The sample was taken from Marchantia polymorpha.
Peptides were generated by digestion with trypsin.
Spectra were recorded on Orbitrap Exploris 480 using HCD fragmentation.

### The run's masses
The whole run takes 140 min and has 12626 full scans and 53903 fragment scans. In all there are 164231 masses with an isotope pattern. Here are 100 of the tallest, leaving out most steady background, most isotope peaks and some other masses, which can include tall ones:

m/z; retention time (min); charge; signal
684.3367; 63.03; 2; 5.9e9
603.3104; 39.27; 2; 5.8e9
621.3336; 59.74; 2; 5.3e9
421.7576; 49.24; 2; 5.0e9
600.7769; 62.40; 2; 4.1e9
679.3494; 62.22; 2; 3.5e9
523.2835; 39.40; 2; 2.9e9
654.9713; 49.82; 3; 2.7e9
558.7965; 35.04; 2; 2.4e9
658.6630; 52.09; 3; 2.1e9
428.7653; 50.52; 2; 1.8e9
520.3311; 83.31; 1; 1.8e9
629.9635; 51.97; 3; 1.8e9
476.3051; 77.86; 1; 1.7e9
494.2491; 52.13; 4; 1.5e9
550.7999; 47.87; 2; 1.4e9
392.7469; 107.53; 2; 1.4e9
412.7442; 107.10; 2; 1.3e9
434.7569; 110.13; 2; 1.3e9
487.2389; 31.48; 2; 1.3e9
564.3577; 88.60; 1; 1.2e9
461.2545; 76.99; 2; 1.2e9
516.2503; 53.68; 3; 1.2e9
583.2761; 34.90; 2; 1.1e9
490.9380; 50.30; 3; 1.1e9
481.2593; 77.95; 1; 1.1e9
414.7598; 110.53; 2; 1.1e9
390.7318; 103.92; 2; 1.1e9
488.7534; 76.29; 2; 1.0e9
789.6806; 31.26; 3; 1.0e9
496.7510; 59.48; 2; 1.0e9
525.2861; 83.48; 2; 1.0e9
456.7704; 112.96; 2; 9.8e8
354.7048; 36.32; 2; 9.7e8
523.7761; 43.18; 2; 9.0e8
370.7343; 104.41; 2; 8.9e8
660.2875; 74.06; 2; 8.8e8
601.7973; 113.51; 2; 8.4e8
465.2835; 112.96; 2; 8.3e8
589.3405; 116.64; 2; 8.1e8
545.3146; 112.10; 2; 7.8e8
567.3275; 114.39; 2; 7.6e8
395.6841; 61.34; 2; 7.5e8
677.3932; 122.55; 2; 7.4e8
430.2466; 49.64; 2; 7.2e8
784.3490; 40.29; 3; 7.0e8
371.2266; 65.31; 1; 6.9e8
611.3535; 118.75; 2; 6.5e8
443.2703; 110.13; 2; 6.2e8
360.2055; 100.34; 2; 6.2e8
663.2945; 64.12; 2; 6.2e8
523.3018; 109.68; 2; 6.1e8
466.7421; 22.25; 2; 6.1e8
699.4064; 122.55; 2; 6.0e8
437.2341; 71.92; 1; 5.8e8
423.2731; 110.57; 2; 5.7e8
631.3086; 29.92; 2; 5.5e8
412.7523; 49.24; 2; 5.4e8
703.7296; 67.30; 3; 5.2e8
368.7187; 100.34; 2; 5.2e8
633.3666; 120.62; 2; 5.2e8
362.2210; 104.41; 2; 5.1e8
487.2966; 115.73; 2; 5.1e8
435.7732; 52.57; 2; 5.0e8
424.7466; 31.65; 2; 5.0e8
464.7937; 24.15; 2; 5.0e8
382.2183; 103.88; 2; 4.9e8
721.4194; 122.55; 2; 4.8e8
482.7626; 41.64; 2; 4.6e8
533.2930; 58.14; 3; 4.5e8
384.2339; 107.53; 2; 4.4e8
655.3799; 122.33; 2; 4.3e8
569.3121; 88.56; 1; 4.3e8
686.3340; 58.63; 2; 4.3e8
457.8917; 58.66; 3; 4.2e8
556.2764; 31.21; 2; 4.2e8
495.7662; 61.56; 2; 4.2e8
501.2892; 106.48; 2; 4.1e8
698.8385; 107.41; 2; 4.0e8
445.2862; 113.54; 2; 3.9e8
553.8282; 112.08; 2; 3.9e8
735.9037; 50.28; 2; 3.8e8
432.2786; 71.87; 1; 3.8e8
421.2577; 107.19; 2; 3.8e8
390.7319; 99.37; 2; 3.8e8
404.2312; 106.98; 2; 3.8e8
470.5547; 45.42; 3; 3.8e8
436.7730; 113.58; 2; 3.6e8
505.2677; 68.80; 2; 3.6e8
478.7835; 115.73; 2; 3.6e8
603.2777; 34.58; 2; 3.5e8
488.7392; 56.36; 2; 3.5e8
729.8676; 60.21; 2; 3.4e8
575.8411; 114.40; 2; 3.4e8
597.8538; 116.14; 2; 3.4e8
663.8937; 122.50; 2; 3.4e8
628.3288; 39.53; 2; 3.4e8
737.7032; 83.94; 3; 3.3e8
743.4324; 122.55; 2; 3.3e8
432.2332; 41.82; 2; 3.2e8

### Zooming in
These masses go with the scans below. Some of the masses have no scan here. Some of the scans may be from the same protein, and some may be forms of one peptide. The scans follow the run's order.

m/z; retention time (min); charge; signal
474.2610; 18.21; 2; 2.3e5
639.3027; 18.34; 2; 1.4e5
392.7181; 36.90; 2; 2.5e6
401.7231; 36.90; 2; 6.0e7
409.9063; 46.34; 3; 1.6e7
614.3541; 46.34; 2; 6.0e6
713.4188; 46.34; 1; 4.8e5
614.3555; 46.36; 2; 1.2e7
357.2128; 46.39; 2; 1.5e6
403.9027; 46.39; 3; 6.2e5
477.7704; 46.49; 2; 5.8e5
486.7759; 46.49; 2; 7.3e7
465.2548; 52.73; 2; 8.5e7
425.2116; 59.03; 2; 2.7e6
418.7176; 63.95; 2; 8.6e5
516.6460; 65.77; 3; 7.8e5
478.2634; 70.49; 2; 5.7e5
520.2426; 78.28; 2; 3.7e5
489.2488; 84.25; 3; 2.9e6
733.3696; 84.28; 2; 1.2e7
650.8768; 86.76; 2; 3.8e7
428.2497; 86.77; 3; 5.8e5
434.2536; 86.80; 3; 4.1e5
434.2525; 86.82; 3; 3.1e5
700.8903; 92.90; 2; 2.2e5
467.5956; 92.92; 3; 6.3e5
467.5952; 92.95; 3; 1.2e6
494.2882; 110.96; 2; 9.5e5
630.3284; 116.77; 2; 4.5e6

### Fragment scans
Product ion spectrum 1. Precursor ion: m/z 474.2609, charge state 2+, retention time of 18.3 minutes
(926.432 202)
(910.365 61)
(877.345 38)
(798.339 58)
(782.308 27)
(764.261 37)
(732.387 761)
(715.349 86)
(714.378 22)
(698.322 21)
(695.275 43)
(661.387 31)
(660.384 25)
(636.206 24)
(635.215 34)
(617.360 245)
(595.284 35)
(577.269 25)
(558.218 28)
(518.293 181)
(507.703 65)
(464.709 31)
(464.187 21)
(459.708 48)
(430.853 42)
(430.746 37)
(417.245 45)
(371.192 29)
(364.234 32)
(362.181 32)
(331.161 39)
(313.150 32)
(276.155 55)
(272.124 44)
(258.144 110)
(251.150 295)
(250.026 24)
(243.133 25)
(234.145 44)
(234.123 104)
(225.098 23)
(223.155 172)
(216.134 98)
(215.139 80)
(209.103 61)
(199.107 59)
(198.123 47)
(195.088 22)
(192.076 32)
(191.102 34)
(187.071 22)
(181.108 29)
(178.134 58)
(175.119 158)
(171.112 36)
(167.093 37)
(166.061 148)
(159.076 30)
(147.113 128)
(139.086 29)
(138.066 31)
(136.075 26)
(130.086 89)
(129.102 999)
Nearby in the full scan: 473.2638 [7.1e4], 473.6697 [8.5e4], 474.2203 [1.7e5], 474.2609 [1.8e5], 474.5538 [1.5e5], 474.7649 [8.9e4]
Fragment matches: 732.39 y6, 617.36 y5, 518.29 y4, 175.12 y1, 216.13 b2, 199.11 b2-NH3, 198.12 b2-H2O, 417.25 y3, 331.16 b3, 430.75 y7^2+, 313.15 b3-H2O, 714.38 y6-H2O
Proposed peptide: SKDVTIER
Confidence in the match: 95%
Competing matches: n/a

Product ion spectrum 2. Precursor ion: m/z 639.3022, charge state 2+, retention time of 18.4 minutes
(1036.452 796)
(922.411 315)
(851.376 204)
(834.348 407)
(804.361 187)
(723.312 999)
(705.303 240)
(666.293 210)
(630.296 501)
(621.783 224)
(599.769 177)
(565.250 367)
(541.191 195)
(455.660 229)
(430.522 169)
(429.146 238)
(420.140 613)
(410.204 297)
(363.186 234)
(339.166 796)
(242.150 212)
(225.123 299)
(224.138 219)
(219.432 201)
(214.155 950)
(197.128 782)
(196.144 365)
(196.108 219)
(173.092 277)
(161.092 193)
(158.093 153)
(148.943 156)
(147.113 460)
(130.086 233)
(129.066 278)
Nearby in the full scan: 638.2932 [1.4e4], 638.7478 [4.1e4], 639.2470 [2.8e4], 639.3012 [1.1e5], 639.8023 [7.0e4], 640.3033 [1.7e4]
Fragment matches: 723.31 y7, 214.16 a2, 339.17 b3-NH3, 1036.45 y10, 630.30 precursor-H2O^2+, 147.11 y1, 834.35 y8-NH3, 565.25 y5, 922.41 y9, 225.12 b2-NH3, 410.20 b4-NH3, 705.30 y7-H2O, 363.19 y3, 130.09 y1-NH3, 224.14 b2-H2O, 242.15 b2, 666.29 y6, 851.38 y8
Proposed peptide: QINAQGTSDSEK
Confidence in the match: 99%
Competing matches: n/a

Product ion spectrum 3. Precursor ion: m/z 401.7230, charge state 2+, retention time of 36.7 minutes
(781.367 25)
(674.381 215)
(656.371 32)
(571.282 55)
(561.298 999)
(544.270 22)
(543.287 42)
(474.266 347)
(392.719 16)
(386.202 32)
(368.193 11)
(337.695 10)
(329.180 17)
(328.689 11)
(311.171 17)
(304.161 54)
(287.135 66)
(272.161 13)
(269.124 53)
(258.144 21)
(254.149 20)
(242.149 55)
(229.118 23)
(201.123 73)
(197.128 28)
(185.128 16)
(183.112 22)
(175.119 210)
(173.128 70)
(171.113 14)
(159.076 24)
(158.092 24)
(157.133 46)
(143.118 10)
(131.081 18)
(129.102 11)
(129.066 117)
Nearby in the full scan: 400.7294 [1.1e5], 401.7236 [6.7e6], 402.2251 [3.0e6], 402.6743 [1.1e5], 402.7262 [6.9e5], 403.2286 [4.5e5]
Fragment matches: 561.30 y5, 474.27 y4, 674.38 y6, 175.12 y1, 129.07 b2, 201.12 internal LS, 173.13 internal LS-CO, 287.14 y2-NH3, 242.15 b3, 304.16 y2, 157.13 internal AL-CO, 543.29 y5-H2O, 656.37 y6-H2O, 386.20 y3-NH3, 159.08 internal SA, 158.09 y1-NH3, 229.12 internal VE, 183.11 internal LS-H2O, 544.27 y5-NH3, 258.14 internal SAV, 254.15 internal ALS-H2O, 131.08 internal SA-CO, 329.18 b4, 311.17 b4-H2O, 185.13 internal AL, 392.72 precursor-H2O^2+, 171.11 internal AV, 272.16 internal ALS, 328.69 y6-H2O^2+, 143.12 internal AV-CO, 337.70 y6^2+
Proposed peptide: GALSAVER
Confidence in the match: 90%
Competing matches: n/a

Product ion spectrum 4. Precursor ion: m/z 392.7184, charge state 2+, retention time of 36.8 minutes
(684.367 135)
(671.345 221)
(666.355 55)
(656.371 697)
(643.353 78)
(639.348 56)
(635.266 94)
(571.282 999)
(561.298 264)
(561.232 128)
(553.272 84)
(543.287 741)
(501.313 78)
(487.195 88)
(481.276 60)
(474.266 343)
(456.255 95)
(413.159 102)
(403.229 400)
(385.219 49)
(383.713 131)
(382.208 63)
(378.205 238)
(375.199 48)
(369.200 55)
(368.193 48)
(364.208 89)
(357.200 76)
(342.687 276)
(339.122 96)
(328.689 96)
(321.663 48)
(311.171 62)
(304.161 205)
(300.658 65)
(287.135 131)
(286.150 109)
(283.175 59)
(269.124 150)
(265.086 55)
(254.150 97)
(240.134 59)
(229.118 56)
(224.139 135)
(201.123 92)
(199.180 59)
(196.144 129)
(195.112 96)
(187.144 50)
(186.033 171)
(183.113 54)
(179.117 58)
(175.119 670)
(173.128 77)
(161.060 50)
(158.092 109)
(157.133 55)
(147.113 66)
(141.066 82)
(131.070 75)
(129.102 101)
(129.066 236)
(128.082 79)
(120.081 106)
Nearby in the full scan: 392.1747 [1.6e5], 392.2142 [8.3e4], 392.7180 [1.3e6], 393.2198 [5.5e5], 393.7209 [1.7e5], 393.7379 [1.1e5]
Relative to scan 3, the neutral mass is about 18.01 Da lighter. Shared peaks include scan 3's b2, y1, y2 and y4. Moved by the same mass, divided by the ion's charge: scan 3's b4 to 311.17, y5 to 543.29, y6 to 656.37, y6^2+ to 328.69.
Fragment matches: 543.29 y5, 656.37 y6, 175.12 y1, 403.23 y3, 474.27 y4, 129.07 b2, 304.16 y2, 224.14 b3-H2O, 287.14 y2-NH3, 383.71 precursor-H2O^2+, 286.15 y2-H2O, 158.09 y1-NH3, 254.15 internal ALS(-18.01), 328.69 y6^2+, 456.26 y4-H2O, 201.12 internal VE-CO, 364.21 y7^2+, 141.07 internal S(-18.01)A, 382.21 b5, 311.17 b4, 481.28 b6, 283.18 a4, 240.13 internal S(-18.01)AV, 639.35 y6-NH3, 229.12 internal VE, 183.11 internal LS(-18.01), 385.22 y3-H2O
Proposed peptide: GALS(-18.01)AVER
Confidence in the match: 85%
Competing matches: n/a

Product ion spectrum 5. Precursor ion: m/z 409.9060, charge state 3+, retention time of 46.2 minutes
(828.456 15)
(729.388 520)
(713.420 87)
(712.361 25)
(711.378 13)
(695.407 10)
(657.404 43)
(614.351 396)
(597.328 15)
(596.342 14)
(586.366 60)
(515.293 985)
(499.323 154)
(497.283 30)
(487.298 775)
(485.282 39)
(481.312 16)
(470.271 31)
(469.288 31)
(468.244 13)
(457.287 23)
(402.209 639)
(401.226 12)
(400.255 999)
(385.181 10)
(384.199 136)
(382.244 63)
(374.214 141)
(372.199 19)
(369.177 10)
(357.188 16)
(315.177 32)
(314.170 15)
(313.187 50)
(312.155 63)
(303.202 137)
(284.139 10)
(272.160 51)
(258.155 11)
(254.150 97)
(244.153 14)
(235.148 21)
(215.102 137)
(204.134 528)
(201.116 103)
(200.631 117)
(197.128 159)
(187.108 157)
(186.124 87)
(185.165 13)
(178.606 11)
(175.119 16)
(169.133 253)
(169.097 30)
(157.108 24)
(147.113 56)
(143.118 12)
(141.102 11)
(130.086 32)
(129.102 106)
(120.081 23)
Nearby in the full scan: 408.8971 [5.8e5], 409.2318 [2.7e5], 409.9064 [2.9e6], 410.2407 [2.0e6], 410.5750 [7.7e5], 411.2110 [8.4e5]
Fragment matches: 400.26 y4, 515.29 b5, 487.30 a5, 402.21 b4, 204.13 y2, 729.39 b7, 614.35 precursor^2+, 169.13 internal VP-CO, 197.13 internal VP, 187.11 y2-NH3, 499.32 y5, 374.21 a4, 215.10 internal VD, 303.20 y3, 384.20 b4-H2O, 200.63 y4^2+, 129.10 y1-H2O, 254.15 internal PVG, 186.12 y2-H2O, 713.42 y7, 382.24 y4-H2O, 312.16 internal DVP, 147.11 y1, 130.09 y1-NH3, 315.18 b3, 497.28 b5-H2O, 712.36 b7-NH3, 314.17 internal VDV, 828.46 b8, 711.38 b7-H2O, 258.16 b2, 385.18 b4-NH3, 695.41 y7-H2O
Proposed peptide: RTGSIVDVPVGK
Confidence in the match: 99%
Competing matches: n/a

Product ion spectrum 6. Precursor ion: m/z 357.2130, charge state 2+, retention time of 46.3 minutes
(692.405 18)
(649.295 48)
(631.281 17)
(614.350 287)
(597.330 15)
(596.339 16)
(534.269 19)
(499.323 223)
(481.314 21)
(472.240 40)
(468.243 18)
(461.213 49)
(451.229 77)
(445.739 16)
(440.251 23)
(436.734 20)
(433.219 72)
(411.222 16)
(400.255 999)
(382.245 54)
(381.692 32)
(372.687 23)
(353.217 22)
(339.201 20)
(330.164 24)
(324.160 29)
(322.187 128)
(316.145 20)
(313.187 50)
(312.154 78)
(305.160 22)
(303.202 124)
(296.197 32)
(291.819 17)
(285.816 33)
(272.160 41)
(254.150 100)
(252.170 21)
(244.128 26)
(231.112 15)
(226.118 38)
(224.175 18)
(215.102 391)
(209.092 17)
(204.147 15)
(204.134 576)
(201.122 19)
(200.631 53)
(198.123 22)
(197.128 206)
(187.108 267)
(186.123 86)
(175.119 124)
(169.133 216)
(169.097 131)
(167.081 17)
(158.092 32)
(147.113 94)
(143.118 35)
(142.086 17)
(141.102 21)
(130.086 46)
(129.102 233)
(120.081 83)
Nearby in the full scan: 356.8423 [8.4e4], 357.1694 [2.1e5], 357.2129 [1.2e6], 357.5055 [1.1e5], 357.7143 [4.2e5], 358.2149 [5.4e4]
Relative to scan 5, the neutral mass is about 514.28 Da lighter. Shared peaks include that scan's y1, y2, y3, y4, y4^2+ and y5. Moved by the same mass: that scan's b7 to 215.10 (b2 here).
Fragment matches: 400.26 y4, 204.13 y2, 215.10 b2, 614.35 y6, 187.11 a2, 129.10 y1-H2O, 499.32 y5, 169.13 internal VP-CO, 197.13 internal VP, 303.20 y3, 254.15 internal PVG, 147.11 y1, 186.12 y2-H2O, 312.15 internal DVP, 382.25 y4-H2O, 200.63 y4^2+, 130.09 y1-NH3, 296.20 internal VPV, 353.22 internal VPVG, 596.34 y6-H2O, 411.22 b4
Proposed peptide: VDVPVGK
Confidence in the match: 99%
Competing matches: n/a

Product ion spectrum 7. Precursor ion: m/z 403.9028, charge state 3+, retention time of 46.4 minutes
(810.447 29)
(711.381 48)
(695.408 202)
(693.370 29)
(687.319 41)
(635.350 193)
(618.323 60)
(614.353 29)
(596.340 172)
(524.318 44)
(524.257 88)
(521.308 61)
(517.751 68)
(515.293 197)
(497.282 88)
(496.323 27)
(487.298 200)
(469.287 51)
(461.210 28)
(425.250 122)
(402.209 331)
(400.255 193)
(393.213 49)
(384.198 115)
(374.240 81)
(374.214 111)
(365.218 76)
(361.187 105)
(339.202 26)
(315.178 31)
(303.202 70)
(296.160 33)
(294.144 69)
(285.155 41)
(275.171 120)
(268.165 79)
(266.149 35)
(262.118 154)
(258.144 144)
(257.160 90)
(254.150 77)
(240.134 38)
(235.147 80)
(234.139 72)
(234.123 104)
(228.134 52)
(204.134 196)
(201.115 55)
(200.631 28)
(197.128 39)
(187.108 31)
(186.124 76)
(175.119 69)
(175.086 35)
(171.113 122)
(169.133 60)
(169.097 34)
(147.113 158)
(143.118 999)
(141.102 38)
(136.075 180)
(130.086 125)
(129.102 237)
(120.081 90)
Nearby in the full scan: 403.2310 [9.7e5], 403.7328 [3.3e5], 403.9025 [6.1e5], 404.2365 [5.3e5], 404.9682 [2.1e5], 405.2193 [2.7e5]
Against scan 5, the neutral mass is about 18.01 Da lighter. Shared peaks include that scan's b3, b4, b5, y1, y2, y3, y4 and y4^2+. Shifted by that mass: scan 5's b7 to 711.38, b8 to 810.45, y7 to 695.41.
Fragment matches: 402.21 b4, 129.10 y1-H2O, 695.41 y7, 487.30 a5, 515.29 b5, 204.13 y2, 400.26 y4, 596.34 y6, 147.11 y1, 258.14 internal GSI, 130.09 y1-NH3, 384.20 b4-H2O, 374.21 a4, 497.28 b5-H2O, 254.15 internal PVG, 186.12 y2-H2O, 303.20 y3, 294.14 internal D(-18.01)VP, 393.21 internal VD(-18.01)VP, 711.38 b7, 240.13 internal GSI-H2O, 296.16 internal VD(-18.01)V, 187.11 y2-NH3, 315.18 b3, 810.45 b8, 693.37 b7-H2O, 200.63 y4^2+, 339.20 y7-H2O^2+
Proposed peptide: RTGSIVD(-18.01)VPVGK
Confidence in the match: 90%
Competing matches: n/a

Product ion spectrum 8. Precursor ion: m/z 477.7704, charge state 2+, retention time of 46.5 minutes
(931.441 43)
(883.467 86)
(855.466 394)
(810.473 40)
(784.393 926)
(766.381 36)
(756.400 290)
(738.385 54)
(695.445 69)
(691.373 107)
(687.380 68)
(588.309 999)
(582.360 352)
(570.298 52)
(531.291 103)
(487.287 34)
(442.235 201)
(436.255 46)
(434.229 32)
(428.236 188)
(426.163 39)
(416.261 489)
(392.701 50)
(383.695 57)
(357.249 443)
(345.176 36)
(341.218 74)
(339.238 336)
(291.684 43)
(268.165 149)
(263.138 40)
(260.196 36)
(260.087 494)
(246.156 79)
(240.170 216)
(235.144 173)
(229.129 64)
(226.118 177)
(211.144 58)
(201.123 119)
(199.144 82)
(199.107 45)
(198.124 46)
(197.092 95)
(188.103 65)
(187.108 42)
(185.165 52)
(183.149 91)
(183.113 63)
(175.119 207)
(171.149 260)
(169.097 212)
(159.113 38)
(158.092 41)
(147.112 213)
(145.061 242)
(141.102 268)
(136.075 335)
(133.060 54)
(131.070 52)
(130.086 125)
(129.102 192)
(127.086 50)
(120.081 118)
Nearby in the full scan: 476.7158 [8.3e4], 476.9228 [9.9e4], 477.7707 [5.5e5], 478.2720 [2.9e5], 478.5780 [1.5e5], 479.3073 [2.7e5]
Fragment matches: 588.31 y6, 416.26 y4, 855.47 y9, 756.40 y8, 171.15 a2, 240.17 a3, 175.12 y1, 428.24 y9^2+, 226.12 internal S(-18.01)VG, 268.17 b3, 691.37 b8-H2O, 531.29 y5, 199.14 b2, 246.16 y2, 687.38 y7, 229.13 y2-NH3, 738.39 y8-H2O, 570.30 y6-H2O, 158.09 y1-NH3
Proposed peptide: VVS(-18.01)VGDGIAR
Confidence in the match: 90%
Competing matches: n/a

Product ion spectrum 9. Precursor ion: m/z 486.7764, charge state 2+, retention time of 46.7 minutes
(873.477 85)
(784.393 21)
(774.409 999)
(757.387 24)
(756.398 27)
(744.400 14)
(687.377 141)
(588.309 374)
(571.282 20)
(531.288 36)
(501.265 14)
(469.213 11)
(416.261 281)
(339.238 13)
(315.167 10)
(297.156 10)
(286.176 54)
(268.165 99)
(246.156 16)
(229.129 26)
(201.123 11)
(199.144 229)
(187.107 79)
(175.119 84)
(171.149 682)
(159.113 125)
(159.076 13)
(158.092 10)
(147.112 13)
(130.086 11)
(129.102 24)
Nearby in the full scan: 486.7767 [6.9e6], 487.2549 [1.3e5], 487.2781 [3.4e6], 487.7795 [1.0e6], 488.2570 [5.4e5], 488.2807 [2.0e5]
Against scan 8, the neutral mass is about 18.01 Da heavier. Shared peaks include that scan's b2, y1, y2, y4, y5, y6 and y7. Moved by the same mass: that scan's b3 to 286.18, y8 to 774.41, y9 to 873.48.
Fragment matches: 774.41 y8, 171.15 a2, 588.31 y6, 416.26 y4, 199.14 b2, 687.38 y7, 159.11 internal VS-CO, 268.17 b3-H2O, 873.48 y9, 175.12 y1, 187.11 internal VS, 286.18 b3, 531.29 y5, 756.40 y8-H2O, 229.13 y2-NH3, 757.39 y8-NH3, 571.28 y6-NH3, 246.16 y2, 158.09 y1-NH3
Proposed peptide: VVSVGDGIAR
Confidence in the match: 99%
Competing matches: n/a

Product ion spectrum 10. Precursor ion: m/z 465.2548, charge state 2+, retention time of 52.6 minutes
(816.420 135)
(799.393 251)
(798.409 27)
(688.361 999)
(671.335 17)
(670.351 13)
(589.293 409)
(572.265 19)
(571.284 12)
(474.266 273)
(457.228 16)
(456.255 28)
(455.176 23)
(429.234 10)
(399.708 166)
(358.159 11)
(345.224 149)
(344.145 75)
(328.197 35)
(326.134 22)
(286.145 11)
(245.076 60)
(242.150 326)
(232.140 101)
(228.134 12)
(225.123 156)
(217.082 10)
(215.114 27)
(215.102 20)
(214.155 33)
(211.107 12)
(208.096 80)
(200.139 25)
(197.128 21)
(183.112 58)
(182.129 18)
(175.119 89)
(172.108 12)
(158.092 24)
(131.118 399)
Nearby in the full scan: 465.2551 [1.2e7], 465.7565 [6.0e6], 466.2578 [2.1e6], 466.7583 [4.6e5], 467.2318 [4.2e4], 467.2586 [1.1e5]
Fragment matches: 688.36 y6, 589.29 y5, 242.15 b2, 474.27 y4, 799.39 y7-NH3, 399.71 y7-H2O^2+, 225.12 b2-NH3, 345.22 y3, 816.42 y7, 232.14 y2, 175.12 y1, 344.15 internal VDE, 245.08 internal DE, 328.20 y3-NH3, 214.16 a2, 456.26 y4-H2O, 215.11 y2-NH3, 798.41 y7-H2O, 200.14 internal QV-CO, 158.09 y1-NH3, 326.13 internal VDE-H2O, 215.10 internal VD, 572.27 y5-NH3, 671.34 y6-NH3, 457.23 internal VDEI, 670.35 y6-H2O, 228.13 internal QV, 571.28 y5-H2O, 358.16 internal DEI, 286.15 y5-H2O^2+, 217.08 internal DE-CO
Proposed peptide: LQVDEIGR
Confidence in the match: 99%
Competing matches: n/a

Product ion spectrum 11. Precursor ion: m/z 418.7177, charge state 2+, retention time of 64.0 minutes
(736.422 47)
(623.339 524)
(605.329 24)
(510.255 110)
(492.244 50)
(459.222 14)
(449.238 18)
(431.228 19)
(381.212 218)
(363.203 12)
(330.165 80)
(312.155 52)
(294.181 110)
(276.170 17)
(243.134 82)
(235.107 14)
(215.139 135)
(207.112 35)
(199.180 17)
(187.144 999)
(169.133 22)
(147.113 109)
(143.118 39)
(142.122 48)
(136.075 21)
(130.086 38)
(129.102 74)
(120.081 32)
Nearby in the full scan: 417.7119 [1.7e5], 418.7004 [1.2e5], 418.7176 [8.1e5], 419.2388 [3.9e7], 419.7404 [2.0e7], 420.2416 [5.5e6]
Fragment matches: none
Proposed peptide: no peptide assigned

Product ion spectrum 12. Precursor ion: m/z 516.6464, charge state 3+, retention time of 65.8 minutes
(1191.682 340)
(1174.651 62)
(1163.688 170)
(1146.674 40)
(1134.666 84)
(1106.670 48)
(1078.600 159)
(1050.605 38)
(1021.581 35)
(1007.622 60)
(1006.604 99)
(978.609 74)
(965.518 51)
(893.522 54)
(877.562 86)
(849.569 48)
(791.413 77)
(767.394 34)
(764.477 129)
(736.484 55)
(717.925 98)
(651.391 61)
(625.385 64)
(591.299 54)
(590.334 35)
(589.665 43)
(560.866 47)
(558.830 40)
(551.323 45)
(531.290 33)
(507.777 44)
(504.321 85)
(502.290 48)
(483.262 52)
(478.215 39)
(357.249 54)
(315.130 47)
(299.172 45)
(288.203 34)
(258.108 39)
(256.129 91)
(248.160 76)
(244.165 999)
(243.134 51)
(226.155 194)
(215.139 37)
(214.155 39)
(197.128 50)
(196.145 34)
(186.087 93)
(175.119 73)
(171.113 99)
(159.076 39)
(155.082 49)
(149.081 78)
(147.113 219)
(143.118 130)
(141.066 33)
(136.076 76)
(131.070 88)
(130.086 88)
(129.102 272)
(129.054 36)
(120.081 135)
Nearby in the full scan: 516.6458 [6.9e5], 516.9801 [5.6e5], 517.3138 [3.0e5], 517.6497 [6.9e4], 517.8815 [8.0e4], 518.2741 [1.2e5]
Fragment matches: 244.17 y2, 1191.68 b11, 129.10 y1-H2O, 147.11 y1, 226.16 y2-H2O, 1163.69 a11, 1078.60 b10, 143.12 a2, 171.11 b2, 717.93 y13^2+, 186.09 internal GQ, 130.09 y1-NH3, 504.32 y9^2+, 625.39 y11^2+, 1174.65 b11-NH3, 357.25 y3, 483.26 b9^2+, 243.13 internal EL, 965.52 b9, 560.87 y10^2+, 315.13 internal GQE, 299.17 b3, 258.11 internal QE, 1050.61 a10, 215.14 internal EL-CO, 531.29 b10-NH3^2+
Proposed peptide: LGQELGNRPLIIPK
Confidence in the match: 99%
Competing matches: n/a

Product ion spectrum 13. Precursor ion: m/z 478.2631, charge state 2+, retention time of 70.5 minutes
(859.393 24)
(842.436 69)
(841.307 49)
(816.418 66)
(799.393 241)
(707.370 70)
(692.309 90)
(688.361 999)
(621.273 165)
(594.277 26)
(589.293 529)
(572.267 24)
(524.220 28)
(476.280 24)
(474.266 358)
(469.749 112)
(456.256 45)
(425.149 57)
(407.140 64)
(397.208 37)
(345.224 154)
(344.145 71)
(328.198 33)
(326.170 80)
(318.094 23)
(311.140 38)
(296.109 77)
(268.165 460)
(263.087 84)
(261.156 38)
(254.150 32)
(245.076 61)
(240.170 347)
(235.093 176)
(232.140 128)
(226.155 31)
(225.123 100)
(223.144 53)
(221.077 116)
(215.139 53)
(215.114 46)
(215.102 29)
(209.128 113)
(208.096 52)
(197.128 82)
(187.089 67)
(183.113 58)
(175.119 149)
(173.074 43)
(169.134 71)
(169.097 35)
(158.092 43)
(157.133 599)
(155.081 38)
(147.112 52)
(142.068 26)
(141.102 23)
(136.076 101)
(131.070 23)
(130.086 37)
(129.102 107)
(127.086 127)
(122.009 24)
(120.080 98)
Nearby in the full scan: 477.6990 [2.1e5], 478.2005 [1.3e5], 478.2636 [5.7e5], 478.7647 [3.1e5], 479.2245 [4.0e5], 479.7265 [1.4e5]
Against scan 10, this peptide measures about 26.02 Da heavier. Recurring here: scan 10's y1, y2, y3, y4, y5, y6 and y7. Moved by the same mass: that scan's b2 to 268.17.
Fragment matches: 688.36 y6, 589.29 y5, 268.17 b2, 474.27 y4, 240.17 a2, 799.39 y7-NH3, 345.22 y3, 175.12 y1, 232.14 y2, 469.75 precursor-NH3^2+, 344.15 internal VDE, 816.42 y7, 245.08 internal DE, 215.11 y2-NH3, 456.26 y4-H2O, 158.09 y1-NH3, 328.20 y3-NH3, 215.10 internal VD, 594.28 b5-NH3, 572.27 y5-NH3
Proposed peptide: (+26.02)-LQVDEIGR
Confidence in the match: 90%
Competing matches: n/a

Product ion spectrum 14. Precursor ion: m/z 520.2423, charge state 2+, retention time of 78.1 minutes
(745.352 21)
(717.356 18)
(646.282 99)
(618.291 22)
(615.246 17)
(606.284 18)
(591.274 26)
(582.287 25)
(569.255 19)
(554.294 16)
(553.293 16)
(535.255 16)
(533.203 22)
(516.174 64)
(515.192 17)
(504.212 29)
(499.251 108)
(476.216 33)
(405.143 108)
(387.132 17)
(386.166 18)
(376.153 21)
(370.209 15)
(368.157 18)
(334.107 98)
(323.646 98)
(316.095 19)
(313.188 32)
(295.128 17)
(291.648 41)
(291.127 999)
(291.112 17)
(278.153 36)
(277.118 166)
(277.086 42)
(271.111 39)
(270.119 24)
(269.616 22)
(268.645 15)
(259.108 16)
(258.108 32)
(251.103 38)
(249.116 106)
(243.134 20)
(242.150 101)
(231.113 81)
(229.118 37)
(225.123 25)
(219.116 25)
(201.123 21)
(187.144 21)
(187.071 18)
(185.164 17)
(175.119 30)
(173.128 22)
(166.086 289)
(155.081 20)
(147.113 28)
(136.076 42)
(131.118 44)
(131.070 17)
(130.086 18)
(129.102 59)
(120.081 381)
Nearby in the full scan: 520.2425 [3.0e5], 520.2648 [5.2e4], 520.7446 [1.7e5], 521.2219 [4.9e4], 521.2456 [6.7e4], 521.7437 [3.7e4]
Fragment matches: 120.08 immonium F, 166.09 y1, 277.12 y2-H2O, 405.14 internal AGEM(+15.99), 499.25 b5, 242.15 b2, 646.28 b6, 334.11 internal GEM(+15.99), 258.11 internal AGE, 313.19 b3, 582.29 b6-CH4SO, 225.12 b2-NH3, 618.29 a6, 376.15 internal EM(+15.99)V, 745.35 b7, 316.10 internal GEM(+15.99)-H2O, 717.36 a7, 386.17 internal QAGE, 295.13 y2, 370.21 b4
Proposed peptide: IQAGEM(+15.99)VEF
Confidence in the match: 99%
Competing matches: n/a

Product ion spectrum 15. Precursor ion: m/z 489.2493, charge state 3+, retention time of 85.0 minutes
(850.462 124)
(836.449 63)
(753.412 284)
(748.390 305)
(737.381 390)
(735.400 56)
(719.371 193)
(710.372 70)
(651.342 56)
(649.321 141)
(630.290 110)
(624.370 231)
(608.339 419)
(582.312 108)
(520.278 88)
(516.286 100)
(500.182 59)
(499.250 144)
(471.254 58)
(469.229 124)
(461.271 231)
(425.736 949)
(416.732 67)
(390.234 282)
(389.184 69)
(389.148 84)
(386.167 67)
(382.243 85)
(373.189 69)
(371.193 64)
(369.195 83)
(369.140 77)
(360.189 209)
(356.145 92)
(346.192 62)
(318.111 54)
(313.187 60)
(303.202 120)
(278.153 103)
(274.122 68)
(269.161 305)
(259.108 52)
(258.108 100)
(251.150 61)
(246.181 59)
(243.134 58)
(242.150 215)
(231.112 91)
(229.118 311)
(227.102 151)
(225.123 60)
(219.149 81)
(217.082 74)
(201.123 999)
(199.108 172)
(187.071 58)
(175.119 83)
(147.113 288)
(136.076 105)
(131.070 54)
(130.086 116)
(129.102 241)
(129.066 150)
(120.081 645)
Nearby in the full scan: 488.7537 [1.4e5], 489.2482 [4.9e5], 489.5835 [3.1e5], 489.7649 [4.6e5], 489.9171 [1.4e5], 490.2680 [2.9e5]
Relative to scan 14, the neutral mass is about 426.26 Da heavier. Shared peaks include that scan's b2, b3 and b5.
Fragment matches: 120.08 immonium F, 608.34 y6, 737.38 y7, 147.11 y1, 390.23 y4, 129.10 y1-H2O, 461.27 y5, 242.15 b2, 360.19 y7-H2O^2+, 719.37 y7-H2O, 499.25 b5, 303.20 y3, 130.09 y1-NH3, 630.29 b6, 258.11 internal AGE, 389.15 internal AGEM, 369.20 y7^2+, 386.17 internal QAGE, 836.45 y8, 225.12 b2-NH3, 313.19 b3, 246.18 y2, 471.25 a5, 318.11 internal GEM
Proposed peptide: IQAGEMVEFASGVK
Confidence in the match: 99%
Competing matches: n/a

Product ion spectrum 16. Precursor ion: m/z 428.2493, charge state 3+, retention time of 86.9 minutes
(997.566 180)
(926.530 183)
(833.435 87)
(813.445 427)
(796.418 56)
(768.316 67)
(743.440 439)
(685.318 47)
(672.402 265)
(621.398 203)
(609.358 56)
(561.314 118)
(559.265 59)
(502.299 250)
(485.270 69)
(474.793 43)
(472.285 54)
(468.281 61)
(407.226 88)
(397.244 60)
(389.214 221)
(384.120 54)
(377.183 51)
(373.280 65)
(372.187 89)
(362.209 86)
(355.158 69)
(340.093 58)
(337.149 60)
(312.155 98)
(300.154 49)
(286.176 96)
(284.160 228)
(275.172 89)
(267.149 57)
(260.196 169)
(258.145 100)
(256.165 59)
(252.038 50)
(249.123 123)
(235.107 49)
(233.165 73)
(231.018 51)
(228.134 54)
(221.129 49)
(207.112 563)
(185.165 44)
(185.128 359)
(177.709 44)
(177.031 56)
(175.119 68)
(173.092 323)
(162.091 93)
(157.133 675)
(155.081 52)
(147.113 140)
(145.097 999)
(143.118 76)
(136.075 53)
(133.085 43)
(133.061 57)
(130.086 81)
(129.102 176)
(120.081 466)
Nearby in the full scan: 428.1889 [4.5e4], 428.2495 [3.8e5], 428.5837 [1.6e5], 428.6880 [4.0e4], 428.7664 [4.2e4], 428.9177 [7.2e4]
Fragment matches: 145.10 a2, 813.45 y7, 173.09 b2, 502.30 y4, 389.21 y3, 926.53 y8, 997.57 y9, 129.10 y1-H2O, 147.11 y1, 258.15 y2-NH3, 312.16 internal ID(-18.01)T, 286.18 b3, 372.19 y3-NH3, 275.17 y2, 407.23 y7^2+, 130.09 y1-NH3, 485.27 y4-NH3, 256.17 internal AIA, 796.42 y7-NH3, 155.08 b2-H2O
Proposed peptide: TAIAID(-18.01)TILNQK
Confidence in the match: 45%
Competing matches: TAIAIDT(-18.01)ILNQK (45%)
The doubt is over which residue is modified.

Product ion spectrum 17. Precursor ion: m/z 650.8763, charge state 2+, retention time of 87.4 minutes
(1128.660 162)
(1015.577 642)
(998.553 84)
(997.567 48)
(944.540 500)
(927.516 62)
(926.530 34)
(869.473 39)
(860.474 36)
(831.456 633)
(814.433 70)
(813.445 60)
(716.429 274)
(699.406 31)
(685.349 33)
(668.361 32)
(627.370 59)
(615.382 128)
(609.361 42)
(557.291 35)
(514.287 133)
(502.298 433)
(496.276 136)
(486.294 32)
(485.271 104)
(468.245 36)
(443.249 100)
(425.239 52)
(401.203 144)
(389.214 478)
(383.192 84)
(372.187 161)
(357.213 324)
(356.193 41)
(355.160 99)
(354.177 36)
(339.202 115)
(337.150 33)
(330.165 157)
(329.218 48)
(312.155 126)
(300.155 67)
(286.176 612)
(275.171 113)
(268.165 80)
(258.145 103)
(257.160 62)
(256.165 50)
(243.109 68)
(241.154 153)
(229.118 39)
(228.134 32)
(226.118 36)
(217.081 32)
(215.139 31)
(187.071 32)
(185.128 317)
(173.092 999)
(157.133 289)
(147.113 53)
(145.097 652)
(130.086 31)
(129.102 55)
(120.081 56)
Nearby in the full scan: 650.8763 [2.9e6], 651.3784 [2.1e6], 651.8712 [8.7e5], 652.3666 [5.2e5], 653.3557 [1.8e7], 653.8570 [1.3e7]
Fragment matches: 173.09 b2, 145.10 a2, 1015.58 y9, 831.46 y7, 286.18 b3, 944.54 y8, 389.21 y3, 502.30 y4, 357.21 b4, 185.13 internal AI, 157.13 internal AI-CO, 716.43 y6, 1128.66 y10, 372.19 y3-NH3, 330.17 internal IDT, 401.20 internal AIDT, 615.38 y5, 312.16 internal IDT-H2O, 339.20 b4-H2O, 275.17 y2, 485.27 y4-NH3, 258.15 y2-NH3, 443.25 internal IDTI, 998.55 y9-NH3, 268.17 b3-H2O, 814.43 y7-NH3, 243.11 internal NQ, 300.16 internal AID, 927.52 y8-NH3, 257.16 y2-H2O, 813.45 y7-H2O, 129.10 y1-H2O, 147.11 y1, 256.17 internal AIA, 329.22 a4, 997.57 y9-H2O, 356.19 internal LNQ, 229.12 internal ID, 926.53 y8-H2O, 668.36 b7-H2O, 217.08 internal DT, 228.13 internal LN, 215.14 internal TI, 130.09 y1-NH3, 699.41 y6-NH3
Proposed peptide: TAIAIDTILNQK
Confidence in the match: 99%
Competing matches: n/a

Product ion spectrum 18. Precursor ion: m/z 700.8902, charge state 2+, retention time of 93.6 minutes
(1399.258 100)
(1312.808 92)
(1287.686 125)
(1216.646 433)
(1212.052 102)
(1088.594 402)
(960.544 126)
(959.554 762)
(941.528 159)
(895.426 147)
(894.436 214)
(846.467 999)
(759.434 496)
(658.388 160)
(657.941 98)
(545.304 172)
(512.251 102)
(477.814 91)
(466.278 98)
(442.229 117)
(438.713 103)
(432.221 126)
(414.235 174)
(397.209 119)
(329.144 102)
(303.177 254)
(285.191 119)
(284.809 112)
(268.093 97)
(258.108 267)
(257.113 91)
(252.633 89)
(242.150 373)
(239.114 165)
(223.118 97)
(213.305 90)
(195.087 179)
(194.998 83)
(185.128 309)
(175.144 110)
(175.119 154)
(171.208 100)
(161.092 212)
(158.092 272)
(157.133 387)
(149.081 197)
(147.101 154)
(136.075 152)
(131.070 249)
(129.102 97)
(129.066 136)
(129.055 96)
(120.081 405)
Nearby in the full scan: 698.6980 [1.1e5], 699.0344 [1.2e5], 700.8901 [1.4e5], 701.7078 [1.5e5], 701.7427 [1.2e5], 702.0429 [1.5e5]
Fragment matches: 846.47 y7, 959.55 y8, 759.43 y6, 1216.65 y11, 1088.59 y9, 157.13 a2, 242.15 b3, 185.13 b2, 158.09 y1-NH3, 258.11 internal EQ, 303.18 y2, 414.24 a5, 545.30 y4, 658.39 y5, 175.12 y1, 129.07 internal AG, 432.22 y3, 1287.69 y12, 442.23 b5, 329.14 internal AGAE
Proposed peptide: LAGAELSTLLEQR
Confidence in the match: 99%
Competing matches: n/a

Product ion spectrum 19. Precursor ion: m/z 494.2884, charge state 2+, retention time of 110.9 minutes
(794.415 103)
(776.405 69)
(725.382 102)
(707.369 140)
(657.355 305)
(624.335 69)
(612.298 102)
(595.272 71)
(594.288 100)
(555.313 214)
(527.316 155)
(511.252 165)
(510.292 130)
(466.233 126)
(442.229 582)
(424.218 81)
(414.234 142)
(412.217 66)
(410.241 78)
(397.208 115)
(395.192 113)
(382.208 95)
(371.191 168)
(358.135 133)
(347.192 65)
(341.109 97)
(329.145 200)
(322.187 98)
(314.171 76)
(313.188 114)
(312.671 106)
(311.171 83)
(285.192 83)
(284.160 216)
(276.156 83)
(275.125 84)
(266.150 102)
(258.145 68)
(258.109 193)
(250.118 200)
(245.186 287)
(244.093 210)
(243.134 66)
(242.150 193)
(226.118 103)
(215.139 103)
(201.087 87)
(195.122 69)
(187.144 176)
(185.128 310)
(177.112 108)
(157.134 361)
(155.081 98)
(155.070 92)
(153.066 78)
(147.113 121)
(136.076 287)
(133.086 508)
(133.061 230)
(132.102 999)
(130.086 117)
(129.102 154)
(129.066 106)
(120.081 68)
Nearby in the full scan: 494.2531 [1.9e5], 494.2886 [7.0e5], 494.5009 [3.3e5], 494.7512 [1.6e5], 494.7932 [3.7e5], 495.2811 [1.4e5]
Compared with scan 18, this peptide measures about 413.20 Da lighter. The peaks in common include that scan's b2, b3 and b5. Moved by the same mass: scan 18's y4 to 132.10 (y1 here), y5 to 245.19 (y2 here).
Fragment matches: 132.10 y1, 442.23 b5, 157.13 a2, 185.13 b2, 245.19 y2, 555.31 b6, 329.15 internal AGAE, 242.15 b3, 258.11 internal GAE, 371.19 internal GAEL, 527.32 a6, 414.23 a5, 313.19 b4, 725.38 b8-H2O, 285.19 a4, 424.22 b5-H2O, 314.17 internal AEL, 624.34 b7-H2O
Proposed peptide: LAGAELSTLL
Confidence in the match: 99%
Competing matches: n/a

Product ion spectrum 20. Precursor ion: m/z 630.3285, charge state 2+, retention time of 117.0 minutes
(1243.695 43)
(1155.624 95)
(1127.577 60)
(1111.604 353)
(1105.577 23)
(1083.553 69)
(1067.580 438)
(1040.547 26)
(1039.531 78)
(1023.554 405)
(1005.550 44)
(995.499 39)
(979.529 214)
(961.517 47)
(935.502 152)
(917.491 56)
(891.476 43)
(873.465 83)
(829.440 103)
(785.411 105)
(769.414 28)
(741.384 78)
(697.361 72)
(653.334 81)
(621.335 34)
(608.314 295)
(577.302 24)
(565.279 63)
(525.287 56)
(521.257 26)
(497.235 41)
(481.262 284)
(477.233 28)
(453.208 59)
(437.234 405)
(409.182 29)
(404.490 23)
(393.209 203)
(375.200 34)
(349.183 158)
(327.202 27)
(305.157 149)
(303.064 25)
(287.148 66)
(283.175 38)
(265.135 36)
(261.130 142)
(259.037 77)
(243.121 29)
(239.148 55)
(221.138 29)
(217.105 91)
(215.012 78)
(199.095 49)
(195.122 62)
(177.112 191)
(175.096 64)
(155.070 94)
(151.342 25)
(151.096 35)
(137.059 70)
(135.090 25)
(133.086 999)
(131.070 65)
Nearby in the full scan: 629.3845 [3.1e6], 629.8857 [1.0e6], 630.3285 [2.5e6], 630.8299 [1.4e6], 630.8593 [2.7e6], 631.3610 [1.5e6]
Fragment matches: none
Proposed peptide: no reliable match

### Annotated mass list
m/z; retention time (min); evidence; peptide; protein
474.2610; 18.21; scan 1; SKDVTIER; Ribosome biogenesis protein NOP53 (A0A176WBZ1)
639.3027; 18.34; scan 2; QINAQGTSDSEK; ATPA
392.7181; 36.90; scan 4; GALS(-18.01)AVER; ATPA
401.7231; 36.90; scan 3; GALSAVER; ATPA
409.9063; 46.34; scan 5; RTGSIVDVPVGK; ATPA
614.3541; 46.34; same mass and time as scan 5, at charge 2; RTGSIVDVPVGK; ATPA
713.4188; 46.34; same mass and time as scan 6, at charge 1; VDVPVGK; ATPA
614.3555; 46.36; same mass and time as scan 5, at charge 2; RTGSIVDVPVGK; ATPA
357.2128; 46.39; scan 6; VDVPVGK; ATPA
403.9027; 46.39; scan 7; RTGSIVD(-18.01)VPVGK; ATPA
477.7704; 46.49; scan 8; VVS(-18.01)VGDGIAR; ATPA
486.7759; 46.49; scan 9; VVSVGDGIAR; ATPA
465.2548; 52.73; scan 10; LQVDEIGR; ATPA
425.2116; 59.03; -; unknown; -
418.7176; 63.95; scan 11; unknown; -
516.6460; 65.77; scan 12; LGQELGNRPLIIPK; Uncharacterized protein (A0A176VIQ1)
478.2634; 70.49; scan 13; (+26.02)-LQVDEIGR; ATPA
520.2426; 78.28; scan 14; IQAGEM(+15.99)VEF; ATPA
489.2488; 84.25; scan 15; IQAGEMVEFASGVK; ATPA
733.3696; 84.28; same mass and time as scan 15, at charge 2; IQAGEMVEFASGVK; ATPA
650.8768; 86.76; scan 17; TAIAIDTILNQK; ATPA
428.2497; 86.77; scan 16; TAIAID(-18.01)TILNQK (site uncertain); ATPA
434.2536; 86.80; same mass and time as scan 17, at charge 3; TAIAIDTILNQK; ATPA
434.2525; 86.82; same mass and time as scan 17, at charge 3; TAIAIDTILNQK; ATPA
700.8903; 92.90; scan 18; LAGAELSTLLEQR; ATPA
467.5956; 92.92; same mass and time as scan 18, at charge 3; LAGAELSTLLEQR; ATPA
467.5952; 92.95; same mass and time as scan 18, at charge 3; LAGAELSTLLEQR; ATPA
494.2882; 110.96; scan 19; LAGAELSTLL; ATPA
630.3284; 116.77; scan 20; unknown; -

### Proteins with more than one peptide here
- Scans 2, 3, 4, 5, 6, 7, 8, 9, 10, 13, 14, 15, 16, 17, 18 and 19: 11 peptides of ATP synthase subunit alpha, mitochondrial (ATPA, P26854). These scans cover residues 4-16, 24-41, 48-61, 91-102, 120-127 and 177-200 of its 513 residues.